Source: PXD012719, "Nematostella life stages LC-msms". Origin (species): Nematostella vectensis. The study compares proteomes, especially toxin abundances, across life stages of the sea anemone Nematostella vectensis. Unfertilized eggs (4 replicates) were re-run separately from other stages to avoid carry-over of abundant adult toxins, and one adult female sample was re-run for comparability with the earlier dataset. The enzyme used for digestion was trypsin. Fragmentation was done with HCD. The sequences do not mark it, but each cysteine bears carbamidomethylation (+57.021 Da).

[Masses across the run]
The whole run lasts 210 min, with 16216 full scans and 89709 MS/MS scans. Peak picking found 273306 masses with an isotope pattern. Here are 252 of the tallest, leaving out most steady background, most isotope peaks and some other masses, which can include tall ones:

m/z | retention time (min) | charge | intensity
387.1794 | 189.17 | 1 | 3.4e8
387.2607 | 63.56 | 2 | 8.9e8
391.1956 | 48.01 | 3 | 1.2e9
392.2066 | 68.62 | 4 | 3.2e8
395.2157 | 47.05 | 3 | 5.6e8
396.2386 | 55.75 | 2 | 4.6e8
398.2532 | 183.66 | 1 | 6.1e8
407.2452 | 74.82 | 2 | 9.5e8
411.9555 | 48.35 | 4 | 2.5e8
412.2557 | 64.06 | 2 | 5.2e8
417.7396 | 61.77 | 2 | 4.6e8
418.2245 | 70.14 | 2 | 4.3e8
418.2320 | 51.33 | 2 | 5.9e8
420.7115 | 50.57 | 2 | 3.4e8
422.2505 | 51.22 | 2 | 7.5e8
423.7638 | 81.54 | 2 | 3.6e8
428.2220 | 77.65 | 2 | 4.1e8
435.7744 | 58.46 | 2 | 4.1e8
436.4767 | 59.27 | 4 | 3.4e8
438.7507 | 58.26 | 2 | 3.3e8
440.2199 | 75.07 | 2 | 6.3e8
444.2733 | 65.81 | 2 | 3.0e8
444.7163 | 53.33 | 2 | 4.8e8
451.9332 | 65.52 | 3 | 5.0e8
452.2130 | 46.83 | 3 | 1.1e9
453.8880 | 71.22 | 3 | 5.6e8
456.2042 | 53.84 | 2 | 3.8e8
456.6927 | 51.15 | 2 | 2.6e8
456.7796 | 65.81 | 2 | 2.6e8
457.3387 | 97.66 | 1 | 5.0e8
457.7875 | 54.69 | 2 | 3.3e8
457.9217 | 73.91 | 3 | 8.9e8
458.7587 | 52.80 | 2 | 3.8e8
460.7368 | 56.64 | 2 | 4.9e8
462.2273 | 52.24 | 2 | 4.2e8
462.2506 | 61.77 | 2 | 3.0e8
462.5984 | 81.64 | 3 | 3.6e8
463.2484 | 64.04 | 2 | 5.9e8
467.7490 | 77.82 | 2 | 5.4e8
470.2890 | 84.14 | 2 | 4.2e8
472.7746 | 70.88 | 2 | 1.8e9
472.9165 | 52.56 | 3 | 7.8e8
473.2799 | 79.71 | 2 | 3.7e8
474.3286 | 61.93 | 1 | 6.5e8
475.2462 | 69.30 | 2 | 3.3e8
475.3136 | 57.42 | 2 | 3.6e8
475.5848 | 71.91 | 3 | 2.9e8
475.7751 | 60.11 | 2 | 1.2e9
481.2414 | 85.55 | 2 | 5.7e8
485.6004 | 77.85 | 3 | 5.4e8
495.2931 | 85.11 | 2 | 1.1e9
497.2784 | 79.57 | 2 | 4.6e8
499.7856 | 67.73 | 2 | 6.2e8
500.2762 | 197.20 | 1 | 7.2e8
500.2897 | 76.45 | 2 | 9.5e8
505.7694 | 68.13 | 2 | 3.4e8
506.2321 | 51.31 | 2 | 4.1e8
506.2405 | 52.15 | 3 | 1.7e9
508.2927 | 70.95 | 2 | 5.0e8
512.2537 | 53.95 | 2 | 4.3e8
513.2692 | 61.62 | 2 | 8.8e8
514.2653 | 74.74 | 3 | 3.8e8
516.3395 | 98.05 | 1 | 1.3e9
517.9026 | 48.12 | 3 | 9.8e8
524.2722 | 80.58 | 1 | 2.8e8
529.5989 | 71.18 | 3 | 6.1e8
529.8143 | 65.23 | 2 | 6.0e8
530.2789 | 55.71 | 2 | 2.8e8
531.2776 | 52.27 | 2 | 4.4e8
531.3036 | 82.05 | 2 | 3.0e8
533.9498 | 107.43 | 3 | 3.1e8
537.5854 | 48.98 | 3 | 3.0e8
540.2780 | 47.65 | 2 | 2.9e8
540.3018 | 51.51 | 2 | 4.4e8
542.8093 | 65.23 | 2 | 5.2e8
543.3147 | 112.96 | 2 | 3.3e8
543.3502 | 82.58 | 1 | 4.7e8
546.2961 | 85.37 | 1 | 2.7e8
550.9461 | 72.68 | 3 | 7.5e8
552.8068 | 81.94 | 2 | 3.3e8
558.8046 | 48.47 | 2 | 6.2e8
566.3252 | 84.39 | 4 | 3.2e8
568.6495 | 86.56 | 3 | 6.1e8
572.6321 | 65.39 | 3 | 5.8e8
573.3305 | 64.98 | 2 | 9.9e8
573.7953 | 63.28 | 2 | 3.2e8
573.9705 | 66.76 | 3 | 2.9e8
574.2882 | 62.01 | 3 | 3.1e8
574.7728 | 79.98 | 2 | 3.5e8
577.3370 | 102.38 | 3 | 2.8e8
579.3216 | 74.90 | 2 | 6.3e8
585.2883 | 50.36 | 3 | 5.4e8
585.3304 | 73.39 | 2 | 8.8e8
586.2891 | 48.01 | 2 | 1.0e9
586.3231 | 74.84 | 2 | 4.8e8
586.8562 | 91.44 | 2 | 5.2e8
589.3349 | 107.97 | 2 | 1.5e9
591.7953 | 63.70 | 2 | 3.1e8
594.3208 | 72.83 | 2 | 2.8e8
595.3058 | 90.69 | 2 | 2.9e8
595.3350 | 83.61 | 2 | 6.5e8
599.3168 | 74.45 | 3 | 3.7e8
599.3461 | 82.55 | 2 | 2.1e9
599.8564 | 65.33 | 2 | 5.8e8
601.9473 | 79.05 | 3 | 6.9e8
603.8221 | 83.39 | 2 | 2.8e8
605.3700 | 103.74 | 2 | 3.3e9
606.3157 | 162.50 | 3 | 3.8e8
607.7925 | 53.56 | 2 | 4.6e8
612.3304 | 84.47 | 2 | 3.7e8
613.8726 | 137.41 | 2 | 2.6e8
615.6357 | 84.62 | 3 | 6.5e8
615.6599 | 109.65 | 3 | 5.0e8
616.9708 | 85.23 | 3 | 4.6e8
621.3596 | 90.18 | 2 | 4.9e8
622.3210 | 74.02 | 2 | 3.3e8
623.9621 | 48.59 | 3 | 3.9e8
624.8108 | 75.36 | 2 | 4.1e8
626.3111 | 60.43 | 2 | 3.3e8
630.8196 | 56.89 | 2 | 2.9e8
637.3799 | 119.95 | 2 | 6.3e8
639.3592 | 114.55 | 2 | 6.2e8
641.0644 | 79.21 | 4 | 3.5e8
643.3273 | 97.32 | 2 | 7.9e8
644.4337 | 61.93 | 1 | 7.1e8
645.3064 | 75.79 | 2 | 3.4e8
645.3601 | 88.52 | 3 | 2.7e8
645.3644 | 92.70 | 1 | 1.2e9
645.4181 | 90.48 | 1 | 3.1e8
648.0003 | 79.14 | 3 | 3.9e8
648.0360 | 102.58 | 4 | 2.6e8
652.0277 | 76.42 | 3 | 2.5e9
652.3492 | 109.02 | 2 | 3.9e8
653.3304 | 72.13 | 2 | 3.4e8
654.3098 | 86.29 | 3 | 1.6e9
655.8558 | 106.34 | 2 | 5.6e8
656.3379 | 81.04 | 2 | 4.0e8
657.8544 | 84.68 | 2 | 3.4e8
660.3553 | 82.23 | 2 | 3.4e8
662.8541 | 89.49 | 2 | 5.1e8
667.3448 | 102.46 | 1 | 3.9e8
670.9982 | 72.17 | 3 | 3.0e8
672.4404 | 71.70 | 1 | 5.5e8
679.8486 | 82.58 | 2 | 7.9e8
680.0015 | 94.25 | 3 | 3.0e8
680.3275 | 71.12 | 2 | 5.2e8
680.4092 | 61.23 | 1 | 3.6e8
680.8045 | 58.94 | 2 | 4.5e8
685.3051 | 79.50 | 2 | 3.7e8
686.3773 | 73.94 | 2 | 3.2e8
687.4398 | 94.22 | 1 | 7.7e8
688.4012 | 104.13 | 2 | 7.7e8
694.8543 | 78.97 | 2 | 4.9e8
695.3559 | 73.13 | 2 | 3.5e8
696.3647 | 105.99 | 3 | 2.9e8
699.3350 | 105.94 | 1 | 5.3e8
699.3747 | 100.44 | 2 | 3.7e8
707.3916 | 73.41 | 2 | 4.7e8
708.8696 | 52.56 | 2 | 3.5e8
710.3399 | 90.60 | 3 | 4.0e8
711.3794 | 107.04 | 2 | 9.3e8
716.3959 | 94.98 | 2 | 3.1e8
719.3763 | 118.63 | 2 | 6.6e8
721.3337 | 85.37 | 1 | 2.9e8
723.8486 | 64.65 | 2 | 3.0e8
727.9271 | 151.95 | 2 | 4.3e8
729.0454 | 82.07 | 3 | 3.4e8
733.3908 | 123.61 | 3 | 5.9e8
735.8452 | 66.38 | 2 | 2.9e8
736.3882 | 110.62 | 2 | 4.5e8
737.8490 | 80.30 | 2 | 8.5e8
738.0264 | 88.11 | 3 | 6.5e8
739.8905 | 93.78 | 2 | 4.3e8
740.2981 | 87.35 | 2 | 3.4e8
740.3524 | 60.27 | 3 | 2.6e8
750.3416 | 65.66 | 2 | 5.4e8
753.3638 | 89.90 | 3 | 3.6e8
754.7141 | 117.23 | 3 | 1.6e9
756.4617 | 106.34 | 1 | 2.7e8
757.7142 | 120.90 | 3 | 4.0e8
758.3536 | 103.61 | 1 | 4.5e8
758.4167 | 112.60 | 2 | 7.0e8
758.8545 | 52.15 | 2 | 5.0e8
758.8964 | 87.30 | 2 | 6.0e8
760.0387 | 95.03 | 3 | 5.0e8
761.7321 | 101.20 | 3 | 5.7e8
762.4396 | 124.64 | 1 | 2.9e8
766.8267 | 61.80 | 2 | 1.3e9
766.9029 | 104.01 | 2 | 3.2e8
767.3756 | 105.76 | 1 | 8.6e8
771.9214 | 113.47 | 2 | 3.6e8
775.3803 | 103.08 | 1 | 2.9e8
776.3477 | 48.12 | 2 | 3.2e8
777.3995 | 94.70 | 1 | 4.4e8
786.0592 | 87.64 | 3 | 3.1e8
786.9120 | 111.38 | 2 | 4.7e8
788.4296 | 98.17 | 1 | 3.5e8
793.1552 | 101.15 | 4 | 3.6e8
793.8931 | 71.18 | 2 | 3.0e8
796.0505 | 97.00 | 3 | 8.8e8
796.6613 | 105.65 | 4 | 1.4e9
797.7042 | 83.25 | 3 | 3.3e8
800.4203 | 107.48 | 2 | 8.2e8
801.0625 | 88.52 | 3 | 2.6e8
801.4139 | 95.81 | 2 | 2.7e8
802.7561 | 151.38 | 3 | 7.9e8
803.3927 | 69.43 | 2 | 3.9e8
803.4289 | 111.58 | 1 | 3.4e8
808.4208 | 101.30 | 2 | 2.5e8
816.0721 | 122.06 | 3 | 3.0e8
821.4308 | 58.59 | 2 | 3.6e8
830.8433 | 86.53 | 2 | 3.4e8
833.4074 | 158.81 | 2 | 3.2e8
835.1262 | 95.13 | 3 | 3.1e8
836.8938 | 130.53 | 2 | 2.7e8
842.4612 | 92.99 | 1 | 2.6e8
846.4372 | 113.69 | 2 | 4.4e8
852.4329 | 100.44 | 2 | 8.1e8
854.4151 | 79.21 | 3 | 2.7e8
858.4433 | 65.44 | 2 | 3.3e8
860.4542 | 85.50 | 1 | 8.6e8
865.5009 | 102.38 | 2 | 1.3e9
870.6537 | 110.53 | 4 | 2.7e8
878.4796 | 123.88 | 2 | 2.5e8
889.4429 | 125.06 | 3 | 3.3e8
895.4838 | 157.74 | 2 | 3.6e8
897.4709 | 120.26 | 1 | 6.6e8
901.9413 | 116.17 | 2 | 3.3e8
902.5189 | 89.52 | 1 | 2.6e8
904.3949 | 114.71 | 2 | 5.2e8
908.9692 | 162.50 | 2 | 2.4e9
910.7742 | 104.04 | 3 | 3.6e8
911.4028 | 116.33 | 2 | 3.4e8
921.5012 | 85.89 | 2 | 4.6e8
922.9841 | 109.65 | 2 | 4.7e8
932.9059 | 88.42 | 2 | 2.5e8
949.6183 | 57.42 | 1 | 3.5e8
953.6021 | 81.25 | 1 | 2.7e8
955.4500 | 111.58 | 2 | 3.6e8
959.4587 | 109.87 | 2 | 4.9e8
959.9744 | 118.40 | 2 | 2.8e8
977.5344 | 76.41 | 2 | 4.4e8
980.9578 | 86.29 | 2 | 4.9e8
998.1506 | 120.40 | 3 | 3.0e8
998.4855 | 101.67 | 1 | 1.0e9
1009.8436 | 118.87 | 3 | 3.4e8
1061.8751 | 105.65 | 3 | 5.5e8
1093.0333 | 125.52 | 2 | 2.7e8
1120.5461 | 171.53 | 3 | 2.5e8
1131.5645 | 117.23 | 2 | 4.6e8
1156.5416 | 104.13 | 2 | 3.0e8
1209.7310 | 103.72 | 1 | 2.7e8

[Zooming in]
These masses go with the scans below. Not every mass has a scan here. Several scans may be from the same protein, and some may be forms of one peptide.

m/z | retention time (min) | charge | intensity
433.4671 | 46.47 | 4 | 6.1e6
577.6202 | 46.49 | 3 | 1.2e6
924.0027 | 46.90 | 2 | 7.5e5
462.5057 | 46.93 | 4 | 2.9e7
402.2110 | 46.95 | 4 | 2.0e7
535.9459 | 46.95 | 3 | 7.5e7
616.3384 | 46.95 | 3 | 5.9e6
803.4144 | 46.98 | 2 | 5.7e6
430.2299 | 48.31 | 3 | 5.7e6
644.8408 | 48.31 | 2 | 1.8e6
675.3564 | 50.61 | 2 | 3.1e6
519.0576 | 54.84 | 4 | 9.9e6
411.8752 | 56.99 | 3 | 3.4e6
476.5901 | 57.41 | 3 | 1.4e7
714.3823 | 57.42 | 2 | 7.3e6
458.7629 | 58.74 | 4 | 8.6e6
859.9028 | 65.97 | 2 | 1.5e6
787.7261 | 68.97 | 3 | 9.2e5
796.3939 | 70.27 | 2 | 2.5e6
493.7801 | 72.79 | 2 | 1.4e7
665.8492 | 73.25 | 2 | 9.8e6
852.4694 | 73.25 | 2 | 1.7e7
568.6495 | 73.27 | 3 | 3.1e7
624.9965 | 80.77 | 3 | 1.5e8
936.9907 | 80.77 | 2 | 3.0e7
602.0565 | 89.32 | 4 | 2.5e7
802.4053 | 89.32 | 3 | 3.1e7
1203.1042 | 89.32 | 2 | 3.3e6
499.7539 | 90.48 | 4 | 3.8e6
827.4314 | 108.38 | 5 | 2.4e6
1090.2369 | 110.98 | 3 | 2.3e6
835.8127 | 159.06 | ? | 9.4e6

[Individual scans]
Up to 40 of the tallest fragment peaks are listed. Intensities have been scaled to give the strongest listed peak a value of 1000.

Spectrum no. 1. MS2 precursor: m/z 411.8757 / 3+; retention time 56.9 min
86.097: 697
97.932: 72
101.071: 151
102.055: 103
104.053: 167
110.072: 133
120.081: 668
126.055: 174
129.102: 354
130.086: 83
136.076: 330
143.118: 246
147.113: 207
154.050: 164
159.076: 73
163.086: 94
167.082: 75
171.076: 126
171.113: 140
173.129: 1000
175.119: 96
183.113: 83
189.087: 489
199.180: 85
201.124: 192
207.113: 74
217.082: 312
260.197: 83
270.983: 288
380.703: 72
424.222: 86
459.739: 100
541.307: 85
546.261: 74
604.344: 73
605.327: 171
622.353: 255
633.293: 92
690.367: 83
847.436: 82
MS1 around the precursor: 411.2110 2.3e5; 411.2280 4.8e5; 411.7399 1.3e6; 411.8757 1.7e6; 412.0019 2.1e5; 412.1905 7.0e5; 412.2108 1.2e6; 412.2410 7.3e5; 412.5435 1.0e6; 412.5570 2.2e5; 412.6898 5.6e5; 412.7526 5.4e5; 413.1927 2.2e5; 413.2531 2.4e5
First choice: SEVASFDHTKL (medium)
From: Thypedin (NEMVEDRAFT_v1g238389, A7RHW3), if the peptide is right
Identified fragments:
mz,ion
86.097,immonium L/I
120.081,immonium F
189.087,a2
217.082,b2
110.072,immonium H
102.055,immonium E
459.739,y8++
424.222,y7++
260.197,y2
847.436,y7
380.703,y6++

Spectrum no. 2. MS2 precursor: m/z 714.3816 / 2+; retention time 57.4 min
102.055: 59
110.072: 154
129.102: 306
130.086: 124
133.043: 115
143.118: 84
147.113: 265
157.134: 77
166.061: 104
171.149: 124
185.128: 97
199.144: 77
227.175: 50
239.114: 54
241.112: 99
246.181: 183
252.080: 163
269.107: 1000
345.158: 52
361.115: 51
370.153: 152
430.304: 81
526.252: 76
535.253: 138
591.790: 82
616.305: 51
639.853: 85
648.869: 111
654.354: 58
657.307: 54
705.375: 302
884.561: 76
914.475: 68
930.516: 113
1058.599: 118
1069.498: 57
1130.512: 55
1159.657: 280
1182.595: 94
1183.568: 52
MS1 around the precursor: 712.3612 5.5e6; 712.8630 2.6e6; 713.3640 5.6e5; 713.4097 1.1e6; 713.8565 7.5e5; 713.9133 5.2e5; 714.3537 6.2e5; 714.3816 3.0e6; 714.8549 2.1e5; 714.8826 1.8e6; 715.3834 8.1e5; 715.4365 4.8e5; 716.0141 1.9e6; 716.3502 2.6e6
First choice: MHTKEELEALVK (high)
From: Proteasome subunit alpha type (NEMVEDRAFT_v1g168163, A7S9Y7)
Identified fragments:
mz,ion
269.107,b2
129.102,y1-H2O
705.375,prec-H2O++
1159.657,y10
147.113,y1
246.181,y2
110.072,immonium H
370.153,b3
535.253,b9++
130.086,y1-NH3
1058.599,y9
930.516,y8
648.869,y11++
241.112,a2
185.128,internal-AL
1182.595,b10
639.853,y11-H2O++
591.790,b10++
430.304,y4
157.134,internal-AL-CO
526.252,b9-H2O++
102.055,immonium E
1069.498,b9
239.114,internal-HT

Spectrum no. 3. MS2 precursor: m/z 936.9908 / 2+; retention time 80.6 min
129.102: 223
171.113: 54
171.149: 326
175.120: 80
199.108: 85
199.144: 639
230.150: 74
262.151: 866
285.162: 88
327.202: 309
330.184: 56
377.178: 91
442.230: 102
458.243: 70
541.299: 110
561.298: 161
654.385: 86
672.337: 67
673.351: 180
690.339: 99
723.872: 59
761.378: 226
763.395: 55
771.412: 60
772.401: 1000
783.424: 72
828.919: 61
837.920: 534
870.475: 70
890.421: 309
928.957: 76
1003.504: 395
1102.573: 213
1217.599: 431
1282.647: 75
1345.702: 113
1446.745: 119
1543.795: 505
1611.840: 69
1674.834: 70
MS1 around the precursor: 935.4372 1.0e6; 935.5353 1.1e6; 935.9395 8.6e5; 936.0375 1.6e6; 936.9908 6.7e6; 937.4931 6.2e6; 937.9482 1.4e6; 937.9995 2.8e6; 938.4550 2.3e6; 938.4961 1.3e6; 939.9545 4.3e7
First choice: VVMPTKDVIEAEAIDSR (high)
From: Thypedin (NEMVEDRAFT_v1g238389, A7RHW3)
Identified fragments:
mz,ion
772.401,y14++
262.151,y2
199.144,b2
837.920,y15++
1543.795,y14
1217.599,y11
1003.504,y9
171.149,a2
327.202,internal-PTK
890.421,y8
761.378,y7
1102.573,y10
673.351,y12++
561.298,y5
1446.745,y13
1345.702,y12
541.299,internal-PTKDV
442.230,internal-PTKD
690.339,y6
377.178,y3
654.385,internal-PTKDVI
199.108,internal-PT
175.120,y1
230.150,internal-TK
870.475,b8
458.243,internal-MPTK
1674.834,y15
1611.840,b15
672.337,y6-H2O
828.919,y15-H2O++
771.412,b7
723.872,y13++
330.184,b3
763.395,y14-H2O++
171.113,internal-PT-CO

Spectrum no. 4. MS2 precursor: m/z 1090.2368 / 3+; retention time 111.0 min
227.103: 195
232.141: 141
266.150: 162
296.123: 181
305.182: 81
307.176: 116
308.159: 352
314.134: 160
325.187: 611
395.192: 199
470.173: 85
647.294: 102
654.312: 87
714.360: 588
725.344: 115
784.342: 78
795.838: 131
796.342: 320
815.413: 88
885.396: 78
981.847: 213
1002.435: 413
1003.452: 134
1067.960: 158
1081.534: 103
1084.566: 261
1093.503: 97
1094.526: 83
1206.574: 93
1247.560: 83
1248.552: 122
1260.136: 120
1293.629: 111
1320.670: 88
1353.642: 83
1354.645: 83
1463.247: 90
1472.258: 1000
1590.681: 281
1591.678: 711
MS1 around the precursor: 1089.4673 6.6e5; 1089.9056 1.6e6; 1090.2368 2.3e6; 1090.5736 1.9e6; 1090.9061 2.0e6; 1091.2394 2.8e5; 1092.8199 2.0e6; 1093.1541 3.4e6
First choice: NPLPSAAVLKEEMRPEVLPDVSAVASFDASK picked at isotope +1 (low)
From: Thypedin (NEMVEDRAFT_v1g238389, A7RHW3), if the peptide is right
Identified fragments:
mz,ion
1472.258,y28++
325.187,b3
308.159,b3-NH3
981.847,y28+++
307.176,b3-H2O
725.344,y7
1293.629,y13
1463.247,y28-H2O++
654.312,y6
305.182,y3

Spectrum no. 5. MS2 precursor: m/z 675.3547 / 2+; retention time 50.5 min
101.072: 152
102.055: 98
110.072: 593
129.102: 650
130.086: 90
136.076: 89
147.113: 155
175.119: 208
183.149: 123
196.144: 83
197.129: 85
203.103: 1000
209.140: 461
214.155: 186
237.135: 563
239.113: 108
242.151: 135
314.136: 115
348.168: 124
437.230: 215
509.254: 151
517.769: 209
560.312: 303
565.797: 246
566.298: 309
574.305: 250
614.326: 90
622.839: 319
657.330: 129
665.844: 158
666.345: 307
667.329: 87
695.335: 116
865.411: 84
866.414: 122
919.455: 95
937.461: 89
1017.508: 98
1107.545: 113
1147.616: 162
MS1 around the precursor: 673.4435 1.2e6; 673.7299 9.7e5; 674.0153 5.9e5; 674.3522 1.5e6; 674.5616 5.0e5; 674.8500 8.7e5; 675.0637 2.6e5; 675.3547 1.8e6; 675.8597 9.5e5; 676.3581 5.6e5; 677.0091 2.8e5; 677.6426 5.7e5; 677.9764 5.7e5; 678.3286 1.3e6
First choice: HVETVEKNPLPS (high)
From: Thypedin (NEMVEDRAFT_v1g238389, A7RHW3)
Identified fragments:
mz,ion
203.103,y2
110.072,immonium H
237.135,b2
209.140,a2
622.839,b11++
566.298,b5
666.345,prec-H2O++
574.305,b10++
565.797,b10-NH3++
517.769,b9++
1147.616,b10
509.254,b9-NH3++
348.168,b6++
695.335,b6
102.055,immonium E
1017.508,b9-NH3
919.455,b8-H2O
614.326,b11-NH3++
937.461,b8

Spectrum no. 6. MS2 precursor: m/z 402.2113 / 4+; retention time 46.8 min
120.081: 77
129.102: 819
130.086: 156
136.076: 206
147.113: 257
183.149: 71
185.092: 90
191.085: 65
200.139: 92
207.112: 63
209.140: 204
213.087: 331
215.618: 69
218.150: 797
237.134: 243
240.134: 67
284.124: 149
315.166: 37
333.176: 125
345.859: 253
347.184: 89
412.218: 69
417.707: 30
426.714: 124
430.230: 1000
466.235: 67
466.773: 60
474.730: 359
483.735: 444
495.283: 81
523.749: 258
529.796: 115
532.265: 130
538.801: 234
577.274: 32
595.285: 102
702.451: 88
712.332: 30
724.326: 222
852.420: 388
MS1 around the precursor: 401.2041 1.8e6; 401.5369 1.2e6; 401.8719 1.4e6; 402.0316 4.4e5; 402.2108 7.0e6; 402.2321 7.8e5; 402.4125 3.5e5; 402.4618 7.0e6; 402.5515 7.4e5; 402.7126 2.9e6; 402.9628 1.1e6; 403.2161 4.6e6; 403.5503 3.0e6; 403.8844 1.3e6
First choice: HVQTEEKNPLPDAK (high)
From: Thypedin (NEMVEDRAFT_v1g238389, A7RHW3)
Identified fragments:
mz,ion
430.230,y4
129.102,y1-H2O
218.150,y2
483.735,b8++
852.420,b7
474.730,b8-H2O++
213.087,internal-PD
523.749,b9-NH3++
147.113,y1
237.134,b2
724.326,b6
209.140,a2
130.086,y1-NH3
284.124,internal-PDA
532.265,b9++
333.176,y3
426.714,b7++
595.285,b5
200.139,y2-H2O
185.092,internal-PD-CO
347.184,b3-H2O
215.618,y4++
412.218,y4-H2O
466.235,b4
315.166,y3-H2O
577.274,b5-H2O
417.707,b7-H2O++

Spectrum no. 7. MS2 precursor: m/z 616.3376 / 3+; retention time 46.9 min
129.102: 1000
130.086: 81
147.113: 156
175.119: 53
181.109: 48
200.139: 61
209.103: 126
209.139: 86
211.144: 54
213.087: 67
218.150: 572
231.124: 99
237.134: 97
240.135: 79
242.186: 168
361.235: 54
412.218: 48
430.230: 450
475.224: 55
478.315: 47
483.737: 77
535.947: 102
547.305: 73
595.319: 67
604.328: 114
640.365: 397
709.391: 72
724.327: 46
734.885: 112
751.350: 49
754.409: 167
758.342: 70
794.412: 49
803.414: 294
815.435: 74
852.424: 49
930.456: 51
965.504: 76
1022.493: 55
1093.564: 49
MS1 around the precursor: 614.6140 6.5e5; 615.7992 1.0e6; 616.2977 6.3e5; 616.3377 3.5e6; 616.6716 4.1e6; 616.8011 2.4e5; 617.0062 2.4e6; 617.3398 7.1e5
Against scan 6, this peptide measures about 241.17 Da heavier. Shared peaks include that scan's y1, y2 and y4. Moved by the same mass, divided by the ion's charge: scan 6's b2 to 478.315 (b4 here), b6 to 965.504 (b8 here), b7++ to 547.305 (b9++ here), b8++ to 604.328 (b10++ here).
First choice: LKHVQTEEKNPLPDAK (high)
From: Thypedin (NEMVEDRAFT_v1g238389, A7RHW3)
Identified fragments:
mz,ion
129.102,y1-H2O
218.150,y2
430.230,y4
640.365,y6
803.414,y14++
242.186,b2
754.409,y7
147.113,y1
604.328,b10++
734.885,y13++
535.947,y14+++
237.134,internal-HV
209.139,internal-HV-CO
130.086,y1-NH3
965.504,b8
815.435,b14++
547.305,b9++
709.391,b12++
213.087,internal-PD
595.319,b10-H2O++
200.139,y2-H2O
361.235,b3-H2O
211.144,internal-PL
794.412,y14-H2O++
412.218,y4-H2O
478.315,b4

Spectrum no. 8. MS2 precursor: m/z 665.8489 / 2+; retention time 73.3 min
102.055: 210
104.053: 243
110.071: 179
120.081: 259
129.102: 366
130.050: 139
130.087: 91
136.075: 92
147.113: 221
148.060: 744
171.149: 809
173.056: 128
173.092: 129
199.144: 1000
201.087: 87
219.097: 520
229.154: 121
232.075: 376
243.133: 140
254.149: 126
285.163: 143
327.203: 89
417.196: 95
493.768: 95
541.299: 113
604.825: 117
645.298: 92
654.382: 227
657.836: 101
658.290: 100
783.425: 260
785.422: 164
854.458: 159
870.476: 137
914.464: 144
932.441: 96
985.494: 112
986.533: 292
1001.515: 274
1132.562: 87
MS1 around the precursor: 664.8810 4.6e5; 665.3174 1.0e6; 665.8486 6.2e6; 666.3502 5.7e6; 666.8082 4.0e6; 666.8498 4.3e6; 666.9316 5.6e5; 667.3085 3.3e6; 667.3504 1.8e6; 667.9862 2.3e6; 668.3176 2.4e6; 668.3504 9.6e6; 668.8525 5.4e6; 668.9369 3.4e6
Against scan 3, this peptide measures about 542.28 Da lighter. Recurring here: that scan's b2 and b8. Moved by the same mass: scan 3's y6 to 148.060 (y1 here), y7 to 219.097 (y2 here), y14 to 1001.515 (y9 here), y15 to 1132.562 (y10 here).
First choice: VVMPTKDVIEAE (fairly high)
From: Thypedin (NEMVEDRAFT_v1g238389, A7RHW3)
Identified fragments:
mz,ion
199.144,b2
171.149,a2
148.060,y1
219.097,y2
1001.515,y9
104.053,immonium M
654.382,internal-PTKDVI
102.055,immonium E
243.133,internal-IE
130.050,y1-H2O
870.476,b8
541.299,internal-PTKDV
327.203,internal-PTK
1132.562,y10
201.087,y2-H2O

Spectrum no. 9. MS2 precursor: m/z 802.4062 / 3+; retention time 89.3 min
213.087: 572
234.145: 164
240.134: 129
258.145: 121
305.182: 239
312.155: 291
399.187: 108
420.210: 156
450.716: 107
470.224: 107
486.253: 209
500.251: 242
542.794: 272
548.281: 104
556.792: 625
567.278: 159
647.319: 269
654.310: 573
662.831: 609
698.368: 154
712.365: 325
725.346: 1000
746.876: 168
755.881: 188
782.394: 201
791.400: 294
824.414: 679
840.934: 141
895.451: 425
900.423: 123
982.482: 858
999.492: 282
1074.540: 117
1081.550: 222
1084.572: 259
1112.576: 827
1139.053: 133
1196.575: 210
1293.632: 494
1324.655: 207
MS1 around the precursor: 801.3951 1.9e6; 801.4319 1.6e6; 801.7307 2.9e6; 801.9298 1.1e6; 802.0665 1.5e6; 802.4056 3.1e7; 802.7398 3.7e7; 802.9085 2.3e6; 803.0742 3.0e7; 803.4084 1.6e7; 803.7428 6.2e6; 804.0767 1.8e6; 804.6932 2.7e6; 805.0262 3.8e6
First choice: KEEMRPEVLPDVSAVASFDASK (high)
From: Thypedin (NEMVEDRAFT_v1g238389, A7RHW3)
Identified fragments:
mz,ion
725.346,y7
982.482,y10
1112.576,b9
824.414,y8
556.792,b9++
662.831,b11++
654.310,y6
213.087,internal-PD
1293.632,y13
895.451,y9
712.365,b12++
791.400,b14++
312.155,internal-PDV
999.492,b8
647.319,y13++
500.251,b8++
305.182,y3
1081.550,y11
1196.575,y12
1324.655,b11
782.394,b14-H2O++
755.881,b13++
746.876,b13-H2O++
234.145,y2
567.278,y5
420.210,y4
840.934,b15++
1139.053,y21++
240.134,b2-H2O
900.423,b7
258.145,b2
1074.540,y20++
399.187,internal-PDVS
470.224,internal-PDVSA
450.716,b7++
548.281,b9-NH3++

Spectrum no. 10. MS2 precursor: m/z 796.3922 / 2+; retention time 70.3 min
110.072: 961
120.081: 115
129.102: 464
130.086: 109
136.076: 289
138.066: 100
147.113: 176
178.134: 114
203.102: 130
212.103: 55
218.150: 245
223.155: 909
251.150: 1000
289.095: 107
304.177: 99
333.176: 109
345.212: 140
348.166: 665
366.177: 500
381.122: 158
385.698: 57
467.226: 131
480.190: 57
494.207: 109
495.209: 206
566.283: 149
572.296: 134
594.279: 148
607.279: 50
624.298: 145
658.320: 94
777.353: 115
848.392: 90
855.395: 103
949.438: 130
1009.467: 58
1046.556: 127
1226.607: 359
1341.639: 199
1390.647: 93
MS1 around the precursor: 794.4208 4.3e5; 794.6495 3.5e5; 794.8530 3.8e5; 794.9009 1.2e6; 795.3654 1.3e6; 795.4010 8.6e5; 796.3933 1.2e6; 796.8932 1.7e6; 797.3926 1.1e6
First choice: HLDPSGTFIQYDAK (high)
From: Proteasome subunit alpha type (NEMVEDRAFT_v1g168163, A7S9Y7)
Identified fragments:
mz,ion
251.150,b2
110.072,immonium H
223.155,a2
348.166,b3-H2O
366.177,b3
129.102,y1-H2O
1226.607,y11
136.076,immonium Y
218.150,y2
1341.639,y12
147.113,y1
624.298,y5
120.081,immonium F
130.086,y1-NH3
333.176,y3
855.395,b8
607.279,b6

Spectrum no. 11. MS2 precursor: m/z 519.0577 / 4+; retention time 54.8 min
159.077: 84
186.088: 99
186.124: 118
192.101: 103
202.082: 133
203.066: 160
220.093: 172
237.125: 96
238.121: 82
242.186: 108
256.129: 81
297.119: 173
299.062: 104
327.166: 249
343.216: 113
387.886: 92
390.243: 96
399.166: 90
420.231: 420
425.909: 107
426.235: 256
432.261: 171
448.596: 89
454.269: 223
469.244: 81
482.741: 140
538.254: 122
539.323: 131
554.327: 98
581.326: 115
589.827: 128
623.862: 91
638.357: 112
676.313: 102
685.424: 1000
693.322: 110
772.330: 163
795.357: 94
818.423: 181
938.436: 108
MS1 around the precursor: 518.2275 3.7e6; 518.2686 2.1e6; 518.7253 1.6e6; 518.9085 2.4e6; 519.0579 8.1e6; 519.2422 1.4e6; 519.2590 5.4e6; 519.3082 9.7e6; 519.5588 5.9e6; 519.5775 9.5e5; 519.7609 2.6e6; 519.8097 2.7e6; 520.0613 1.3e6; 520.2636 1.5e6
First choice: LKHVETVEKNPLPSAAVLK (low)
From: Thypedin (NEMVEDRAFT_v1g238389, A7RHW3), if the peptide is right
Identified fragments:
mz,ion
685.424,y7
426.235,internal-PSAAV
327.166,internal-PSAA
539.323,internal-PSAAVL
589.827,b10++
343.216,y7++
638.357,b11++
242.186,b2
425.909,b11+++
256.129,internal-PSA
469.244,internal-EKNP

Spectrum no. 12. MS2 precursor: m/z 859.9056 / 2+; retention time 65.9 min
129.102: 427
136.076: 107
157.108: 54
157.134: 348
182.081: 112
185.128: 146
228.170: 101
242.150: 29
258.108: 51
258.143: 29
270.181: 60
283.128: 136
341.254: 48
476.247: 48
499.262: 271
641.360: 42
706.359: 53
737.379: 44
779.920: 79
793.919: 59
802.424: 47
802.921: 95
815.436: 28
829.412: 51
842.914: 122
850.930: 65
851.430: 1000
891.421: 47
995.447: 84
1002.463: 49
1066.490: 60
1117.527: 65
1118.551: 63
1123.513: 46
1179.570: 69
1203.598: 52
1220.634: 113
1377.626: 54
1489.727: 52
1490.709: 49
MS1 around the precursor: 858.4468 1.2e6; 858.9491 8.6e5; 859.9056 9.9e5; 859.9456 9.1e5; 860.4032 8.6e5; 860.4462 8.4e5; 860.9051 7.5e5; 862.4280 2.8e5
First choice: AIGSGSEGAQHALQETY (high)
From: Proteasome subunit alpha type (NEMVEDRAFT_v1g168163, A7S9Y7)
Identified fragments:
mz,ion
157.134,a2
185.128,b2
283.128,y2
182.081,y1
136.076,immonium Y
995.447,b11
1179.570,b13
1117.527,y10
1066.490,b12
258.108,internal-EGA
242.150,b3
258.143,internal-IGS

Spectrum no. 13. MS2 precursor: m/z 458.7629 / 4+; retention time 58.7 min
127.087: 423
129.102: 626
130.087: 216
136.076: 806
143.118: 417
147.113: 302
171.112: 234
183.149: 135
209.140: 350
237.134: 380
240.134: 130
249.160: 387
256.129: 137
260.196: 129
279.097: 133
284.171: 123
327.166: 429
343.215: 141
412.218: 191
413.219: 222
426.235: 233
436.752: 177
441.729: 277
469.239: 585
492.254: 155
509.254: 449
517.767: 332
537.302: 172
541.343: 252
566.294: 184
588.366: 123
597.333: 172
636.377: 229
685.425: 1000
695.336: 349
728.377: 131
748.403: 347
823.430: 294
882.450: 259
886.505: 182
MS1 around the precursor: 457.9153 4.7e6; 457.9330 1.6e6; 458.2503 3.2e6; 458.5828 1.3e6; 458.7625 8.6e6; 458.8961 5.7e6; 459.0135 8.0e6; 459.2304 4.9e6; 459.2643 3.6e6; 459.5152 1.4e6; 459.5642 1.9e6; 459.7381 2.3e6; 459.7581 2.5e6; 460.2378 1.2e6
Compared with scan 5, the neutral mass is about 482.33 Da heavier. Shared peaks include that scan's b2, b5, b6 and b9++. Moved by the same mass: that scan's y2 to 685.425 (y7 here).
First choice: HVETVEKNPLPSAAVLK (high)
From: Thypedin (NEMVEDRAFT_v1g238389, A7RHW3)
Identified fragments:
mz,ion
685.425,y7
129.102,y1-H2O
469.239,b8++
509.254,b9-NH3++
327.166,internal-PSAA
143.118,internal-AV-CO
237.134,b2
209.140,a2
695.336,b6
517.767,b9++
147.113,y1
823.430,b7
171.112,internal-AV
426.235,internal-PSAAV
130.087,y1-NH3
412.218,b7++
566.294,b5
537.302,internal-PLPSAA
343.215,y7++
256.129,internal-PSA
728.377,b14-H2O++
260.196,y2
588.366,y6

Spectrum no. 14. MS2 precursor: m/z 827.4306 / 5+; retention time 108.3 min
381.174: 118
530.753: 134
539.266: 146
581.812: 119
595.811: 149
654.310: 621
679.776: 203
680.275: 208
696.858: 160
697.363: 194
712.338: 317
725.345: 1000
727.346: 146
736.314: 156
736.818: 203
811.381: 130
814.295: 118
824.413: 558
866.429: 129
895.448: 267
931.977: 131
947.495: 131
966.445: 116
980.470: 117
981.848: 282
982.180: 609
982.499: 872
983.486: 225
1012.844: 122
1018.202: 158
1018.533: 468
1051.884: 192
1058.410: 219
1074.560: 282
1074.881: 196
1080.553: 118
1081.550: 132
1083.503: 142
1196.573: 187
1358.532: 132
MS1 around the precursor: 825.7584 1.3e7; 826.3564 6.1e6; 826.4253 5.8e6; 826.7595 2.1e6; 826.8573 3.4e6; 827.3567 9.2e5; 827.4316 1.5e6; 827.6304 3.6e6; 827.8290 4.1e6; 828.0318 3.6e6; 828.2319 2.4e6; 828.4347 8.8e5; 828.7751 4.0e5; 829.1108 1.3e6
First choice: no reliable match

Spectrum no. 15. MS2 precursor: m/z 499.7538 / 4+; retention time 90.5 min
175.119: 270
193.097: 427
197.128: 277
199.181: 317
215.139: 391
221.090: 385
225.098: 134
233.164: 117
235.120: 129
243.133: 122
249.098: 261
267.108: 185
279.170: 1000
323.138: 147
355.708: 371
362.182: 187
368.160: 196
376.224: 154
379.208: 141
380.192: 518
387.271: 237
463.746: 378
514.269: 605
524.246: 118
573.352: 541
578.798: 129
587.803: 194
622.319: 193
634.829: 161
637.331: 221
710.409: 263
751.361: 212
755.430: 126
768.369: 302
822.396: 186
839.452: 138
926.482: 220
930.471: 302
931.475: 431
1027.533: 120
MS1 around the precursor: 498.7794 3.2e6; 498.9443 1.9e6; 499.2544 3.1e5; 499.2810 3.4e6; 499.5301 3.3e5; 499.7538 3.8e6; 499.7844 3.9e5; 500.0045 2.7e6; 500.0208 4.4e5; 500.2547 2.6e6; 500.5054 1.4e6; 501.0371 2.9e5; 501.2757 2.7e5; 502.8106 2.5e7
First choice: LEHIEEAFTSEHWLVR (high)
From: dolichyl-diphosphooligosaccharide--protein glycotransferase (NEMVEDRAFT_v1g238356, A7RHR8)
Identified fragments:
mz,ion
514.269,y8++
573.352,y4
380.192,b3
215.139,a2
463.746,y7++
355.708,y5++
175.119,y1
710.409,y5
249.098,internal-EH-H2O
387.271,y3
926.482,y7
751.361,b6
587.803,y9++
622.319,b5
362.182,b3-H2O
822.396,b7
267.108,internal-EH
839.452,y6
578.798,y9-H2O++
243.133,b2
1027.533,y8

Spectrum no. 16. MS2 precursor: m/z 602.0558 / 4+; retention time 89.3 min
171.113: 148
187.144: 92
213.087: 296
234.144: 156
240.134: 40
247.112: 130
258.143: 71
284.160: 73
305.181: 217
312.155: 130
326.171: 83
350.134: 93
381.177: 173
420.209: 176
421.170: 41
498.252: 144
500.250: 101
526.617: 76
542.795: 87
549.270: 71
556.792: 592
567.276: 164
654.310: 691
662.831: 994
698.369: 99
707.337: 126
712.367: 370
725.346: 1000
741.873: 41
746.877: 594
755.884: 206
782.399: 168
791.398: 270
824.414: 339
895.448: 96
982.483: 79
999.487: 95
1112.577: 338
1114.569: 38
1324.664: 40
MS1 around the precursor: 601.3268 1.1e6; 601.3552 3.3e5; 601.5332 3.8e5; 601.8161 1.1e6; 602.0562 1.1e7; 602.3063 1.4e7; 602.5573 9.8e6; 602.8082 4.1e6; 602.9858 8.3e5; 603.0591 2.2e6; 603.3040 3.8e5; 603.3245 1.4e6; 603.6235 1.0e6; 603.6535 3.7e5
The same neutral mass as scan 9, in a different charge state and at about the same time. Recurring here: that scan's y3, y4, y5, y6, y7, y8, y9 and y10.
First choice: KEEMRPEVLPDVSAVASFDASK (high)
From: Thypedin (NEMVEDRAFT_v1g238389, A7RHW3)
Identified fragments:
mz,ion
725.346,y7
662.831,b11++
654.310,y6
746.877,b13-H2O++
556.792,b9++
712.367,b12++
824.414,y8
1112.577,b9
213.087,internal-PD
791.398,b14++
305.181,y3
755.884,b13++
420.209,y4
782.399,b14-H2O++
567.276,y5
234.144,y2
171.113,internal-AV
312.155,internal-PDV
707.337,y7-H2O
500.250,b8++
895.448,y9
999.487,b8
350.134,internal-SFD
326.171,internal-PEV
982.483,y10
549.270,y5-H2O
258.143,b2
421.170,internal-ASFD
1324.664,b11
240.134,b2-H2O

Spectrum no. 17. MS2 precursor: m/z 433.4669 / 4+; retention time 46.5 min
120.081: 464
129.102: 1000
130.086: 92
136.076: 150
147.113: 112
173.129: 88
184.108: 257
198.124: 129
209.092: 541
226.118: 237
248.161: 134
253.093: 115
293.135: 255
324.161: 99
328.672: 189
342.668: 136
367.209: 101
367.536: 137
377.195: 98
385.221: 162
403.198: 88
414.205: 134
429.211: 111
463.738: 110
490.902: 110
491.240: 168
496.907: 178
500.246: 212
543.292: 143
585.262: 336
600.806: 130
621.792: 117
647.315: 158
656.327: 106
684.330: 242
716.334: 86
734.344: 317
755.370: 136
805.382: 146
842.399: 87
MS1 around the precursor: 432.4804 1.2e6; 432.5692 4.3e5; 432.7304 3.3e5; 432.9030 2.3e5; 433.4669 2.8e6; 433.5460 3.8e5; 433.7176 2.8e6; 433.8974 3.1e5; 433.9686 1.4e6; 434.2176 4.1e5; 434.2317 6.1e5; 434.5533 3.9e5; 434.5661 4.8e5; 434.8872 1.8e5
First choice: NKPDRSEVASFDHTK (high)
From: Thypedin (NEMVEDRAFT_v1g238389, A7RHW3)
Identified fragments:
mz,ion
129.102,y1-H2O
120.081,immonium F
585.262,internal-PDRSE
734.344,y6
184.108,y3-H2O++
684.330,internal-PDRSEV
226.118,b2-NH3
500.246,y4
496.907,y13+++
385.221,y3
647.315,y5
805.382,y7
414.205,b7++
248.161,y2
253.093,internal-DH
147.113,y1
429.211,prec-NH3++++
463.738,b8++
367.209,y3-H2O
324.161,y5++
130.086,y1-NH3
403.198,y7++
716.334,y6-H2O

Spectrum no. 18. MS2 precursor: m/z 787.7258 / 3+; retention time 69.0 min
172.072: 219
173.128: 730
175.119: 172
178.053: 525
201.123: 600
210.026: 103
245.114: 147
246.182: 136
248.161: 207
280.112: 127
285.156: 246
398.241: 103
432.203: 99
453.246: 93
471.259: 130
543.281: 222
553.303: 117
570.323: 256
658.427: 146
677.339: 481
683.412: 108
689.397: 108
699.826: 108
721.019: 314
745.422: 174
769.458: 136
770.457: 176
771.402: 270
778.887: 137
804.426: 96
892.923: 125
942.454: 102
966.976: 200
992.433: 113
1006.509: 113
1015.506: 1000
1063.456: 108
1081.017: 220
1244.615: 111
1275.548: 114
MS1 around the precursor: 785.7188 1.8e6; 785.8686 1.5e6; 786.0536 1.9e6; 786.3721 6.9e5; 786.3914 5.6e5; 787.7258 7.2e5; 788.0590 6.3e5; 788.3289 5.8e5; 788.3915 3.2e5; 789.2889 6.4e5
First choice: SIMPSQEDIKEEAVDSRAEVK (fairly high)
From: Thypedin (NEMVEDRAFT_v1g238389, A7RHW3)
Identified fragments:
mz,ion
1015.506,y18++
173.128,a2
201.123,b2
677.339,y18+++
721.019,y19+++
543.281,y10-H2O++
1081.017,y19++
966.976,y17++
246.182,y2
1006.509,y18-H2O++
689.397,y6
804.426,y7

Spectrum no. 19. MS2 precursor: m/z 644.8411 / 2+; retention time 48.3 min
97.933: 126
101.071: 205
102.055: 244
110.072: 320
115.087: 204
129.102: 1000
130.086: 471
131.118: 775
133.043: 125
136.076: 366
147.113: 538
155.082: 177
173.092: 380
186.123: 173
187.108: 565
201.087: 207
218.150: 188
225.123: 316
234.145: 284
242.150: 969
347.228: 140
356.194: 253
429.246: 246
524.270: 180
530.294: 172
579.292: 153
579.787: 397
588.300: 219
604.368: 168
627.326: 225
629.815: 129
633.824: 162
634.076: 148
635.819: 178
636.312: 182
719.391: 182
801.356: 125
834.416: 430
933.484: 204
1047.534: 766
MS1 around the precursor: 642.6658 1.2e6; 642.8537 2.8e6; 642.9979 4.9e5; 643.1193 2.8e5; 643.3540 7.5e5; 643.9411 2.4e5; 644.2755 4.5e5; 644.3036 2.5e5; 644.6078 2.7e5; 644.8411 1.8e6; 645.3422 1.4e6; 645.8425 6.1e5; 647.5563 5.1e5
First choice: LQNVDDKELSK (high)
From: dolichyl-diphosphooligosaccharide--protein glycotransferase (NEMVEDRAFT_v1g238356, A7RHR8)
Identified fragments:
mz,ion
129.102,y1-H2O
242.150,b2
1047.534,y9
147.113,y1
130.086,y1-NH3
834.416,y7
579.787,y10-NH3++
225.123,b2-NH3
234.145,y2
356.194,b3
102.055,immonium E
588.300,y10++
101.071,immonium Q
933.484,y8
719.391,y6
524.270,y9++
604.368,y5
579.292,y10-H2O++
347.228,y3

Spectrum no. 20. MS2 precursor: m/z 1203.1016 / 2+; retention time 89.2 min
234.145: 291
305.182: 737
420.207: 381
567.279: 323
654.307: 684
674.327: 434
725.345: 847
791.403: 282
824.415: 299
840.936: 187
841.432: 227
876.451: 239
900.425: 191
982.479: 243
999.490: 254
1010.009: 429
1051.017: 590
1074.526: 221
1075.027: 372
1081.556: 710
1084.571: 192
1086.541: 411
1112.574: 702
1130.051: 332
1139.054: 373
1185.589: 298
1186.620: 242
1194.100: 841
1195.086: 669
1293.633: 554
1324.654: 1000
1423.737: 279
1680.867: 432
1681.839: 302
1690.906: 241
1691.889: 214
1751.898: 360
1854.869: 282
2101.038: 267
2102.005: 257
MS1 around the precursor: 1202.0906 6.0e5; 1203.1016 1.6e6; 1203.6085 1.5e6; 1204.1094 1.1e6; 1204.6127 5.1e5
Same neutral mass as scan 16, at another charge and at about the same time. Recurring here: that scan's y2, y3, y4, y5, y6, y7, y8 and y10.
First choice: KEEMRPEVLPDVSAVASFDASK (high)
From: Thypedin (NEMVEDRAFT_v1g238389, A7RHW3)
Identified fragments:
mz,ion
1324.654,b11
725.345,y7
1194.100,prec-H2O++
305.182,y3
1081.556,y11
1112.574,b9
654.307,y6
1051.017,b19++
1293.633,y13
674.327,b5
1680.867,b15
1010.009,y19++
1086.541,b20++
420.207,y4
1139.054,y21++
1075.027,y20++ 13C
1751.898,b16
1130.051,b21++
567.279,y5
824.415,y8
234.145,y2
791.403,b14++
1423.737,b12
2101.038,b19
999.490,b8
982.479,y10
876.451,b16++
841.432,b15++ 13C
1074.526,y20++
900.425,b7
840.936,b15++

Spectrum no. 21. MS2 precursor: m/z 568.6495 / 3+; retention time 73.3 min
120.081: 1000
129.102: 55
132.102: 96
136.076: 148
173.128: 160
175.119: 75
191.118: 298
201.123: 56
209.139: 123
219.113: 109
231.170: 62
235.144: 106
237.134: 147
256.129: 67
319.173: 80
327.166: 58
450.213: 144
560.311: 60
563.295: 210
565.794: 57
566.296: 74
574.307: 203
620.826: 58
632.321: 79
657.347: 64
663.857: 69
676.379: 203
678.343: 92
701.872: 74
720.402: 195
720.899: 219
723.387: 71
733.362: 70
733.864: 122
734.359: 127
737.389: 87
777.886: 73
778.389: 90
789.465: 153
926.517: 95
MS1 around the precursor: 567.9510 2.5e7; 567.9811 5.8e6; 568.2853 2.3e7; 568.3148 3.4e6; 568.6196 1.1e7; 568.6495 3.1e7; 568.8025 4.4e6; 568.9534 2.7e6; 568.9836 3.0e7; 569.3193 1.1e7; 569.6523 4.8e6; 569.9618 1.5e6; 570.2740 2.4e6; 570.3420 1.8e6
Relative to scan 13, the neutral mass is about 128.10 Da lighter. Recurring here: that scan's b2 and b5. Moved by the same mass: that scan's y2 to 132.102 (y1 here).
First choice: HVETVEKNPLPSAAVL (fairly high)
From: Thypedin (NEMVEDRAFT_v1g238389, A7RHW3)
Identified fragments:
mz,ion
574.307,b10++
237.134,b2
209.139,a2
132.102,y1
737.389,b14++
566.296,b5
701.872,b13++
657.347,b12-H2O++
231.170,y2
565.794,b10-NH3++

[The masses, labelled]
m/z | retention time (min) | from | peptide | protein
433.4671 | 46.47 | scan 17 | NKPDRSEVASFDHTK | Thypedin (A7RHW3)
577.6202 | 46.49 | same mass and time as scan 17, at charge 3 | NKPDRSEVASFDHTK | Thypedin (A7RHW3)
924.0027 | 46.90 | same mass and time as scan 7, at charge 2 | LKHVQTEEKNPLPDAK | Thypedin (A7RHW3)
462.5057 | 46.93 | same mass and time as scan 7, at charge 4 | LKHVQTEEKNPLPDAK | Thypedin (A7RHW3)
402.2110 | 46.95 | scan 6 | HVQTEEKNPLPDAK | Thypedin (A7RHW3)
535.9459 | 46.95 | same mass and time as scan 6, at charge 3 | HVQTEEKNPLPDAK | Thypedin (A7RHW3)
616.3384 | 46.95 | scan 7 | LKHVQTEEKNPLPDAK | Thypedin (A7RHW3)
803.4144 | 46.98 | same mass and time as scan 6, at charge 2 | HVQTEEKNPLPDAK | Thypedin (A7RHW3)
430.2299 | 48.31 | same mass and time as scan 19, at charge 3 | LQNVDDKELSK | dolichyl-diphosphooligosaccharide--protein glycotransferase (A7RHR8)
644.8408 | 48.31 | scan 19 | LQNVDDKELSK | dolichyl-diphosphooligosaccharide--protein glycotransferase (A7RHR8)
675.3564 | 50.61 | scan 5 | HVETVEKNPLPS | Thypedin (A7RHW3)
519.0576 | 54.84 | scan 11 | LKHVETVEKNPLPSAAVLK (uncertain) | Thypedin (A7RHW3), if the peptide is right
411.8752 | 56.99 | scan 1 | SEVASFDHTKL (uncertain) | Thypedin (A7RHW3), if the peptide is right
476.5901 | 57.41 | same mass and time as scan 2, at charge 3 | MHTKEELEALVK | Proteasome subunit alpha type (A7S9Y7)
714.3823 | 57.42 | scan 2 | MHTKEELEALVK | Proteasome subunit alpha type (A7S9Y7)
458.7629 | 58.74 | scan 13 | HVETVEKNPLPSAAVLK | Thypedin (A7RHW3)
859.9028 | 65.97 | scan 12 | AIGSGSEGAQHALQETY | Proteasome subunit alpha type (A7S9Y7)
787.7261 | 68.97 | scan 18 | SIMPSQEDIKEEAVDSRAEVK | Thypedin (A7RHW3)
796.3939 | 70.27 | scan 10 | HLDPSGTFIQYDAK | Proteasome subunit alpha type (A7S9Y7)
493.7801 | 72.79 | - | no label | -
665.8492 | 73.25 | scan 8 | VVMPTKDVIEAE | Thypedin (A7RHW3)
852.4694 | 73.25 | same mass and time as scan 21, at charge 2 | HVETVEKNPLPSAAVL | Thypedin (A7RHW3)
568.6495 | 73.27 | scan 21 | HVETVEKNPLPSAAVL | Thypedin (A7RHW3)
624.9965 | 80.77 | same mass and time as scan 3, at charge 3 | VVMPTKDVIEAEAIDSR | Thypedin (A7RHW3)
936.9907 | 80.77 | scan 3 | VVMPTKDVIEAEAIDSR | Thypedin (A7RHW3)
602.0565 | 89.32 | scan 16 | KEEMRPEVLPDVSAVASFDASK | Thypedin (A7RHW3)
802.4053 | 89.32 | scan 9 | KEEMRPEVLPDVSAVASFDASK | Thypedin (A7RHW3)
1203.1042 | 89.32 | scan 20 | KEEMRPEVLPDVSAVASFDASK | Thypedin (A7RHW3)
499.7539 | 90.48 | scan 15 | LEHIEEAFTSEHWLVR | dolichyl-diphosphooligosaccharide--protein glycotransferase (A7RHR8)
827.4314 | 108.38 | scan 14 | no label | -
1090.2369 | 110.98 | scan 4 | NPLPSAAVLKEEMRPEVLPDVSAVASFDASK picked at isotope +1 (uncertain) | Thypedin (A7RHW3), if the peptide is right
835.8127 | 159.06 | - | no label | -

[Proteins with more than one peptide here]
- Scans 2, 10 and 12: 3 peptides of Proteasome subunit alpha type (NEMVEDRAFT_v1g168163, A7S9Y7). These scans cover residues 155-185 and 228-239 of its 242 residues.
- Scans 3, 5, 6, 7, 8, 9, 13, 16, 17, 18, 20 and 21: 10 peptides of Thypedin (NEMVEDRAFT_v1g238389, A7RHW3). These scans cover residues 146-162, 198-212, 222-242, 251-288 and 325-340 of its 348 residues. Scans 1, 4 and 11 may belong here too.
- Scans 15 and 19: 2 peptides of dolichyl-diphosphooligosaccharide--protein glycotransferase (NEMVEDRAFT_v1g238356, A7RHR8). These scans cover residues 6-16 and 727-742 of its 808 residues.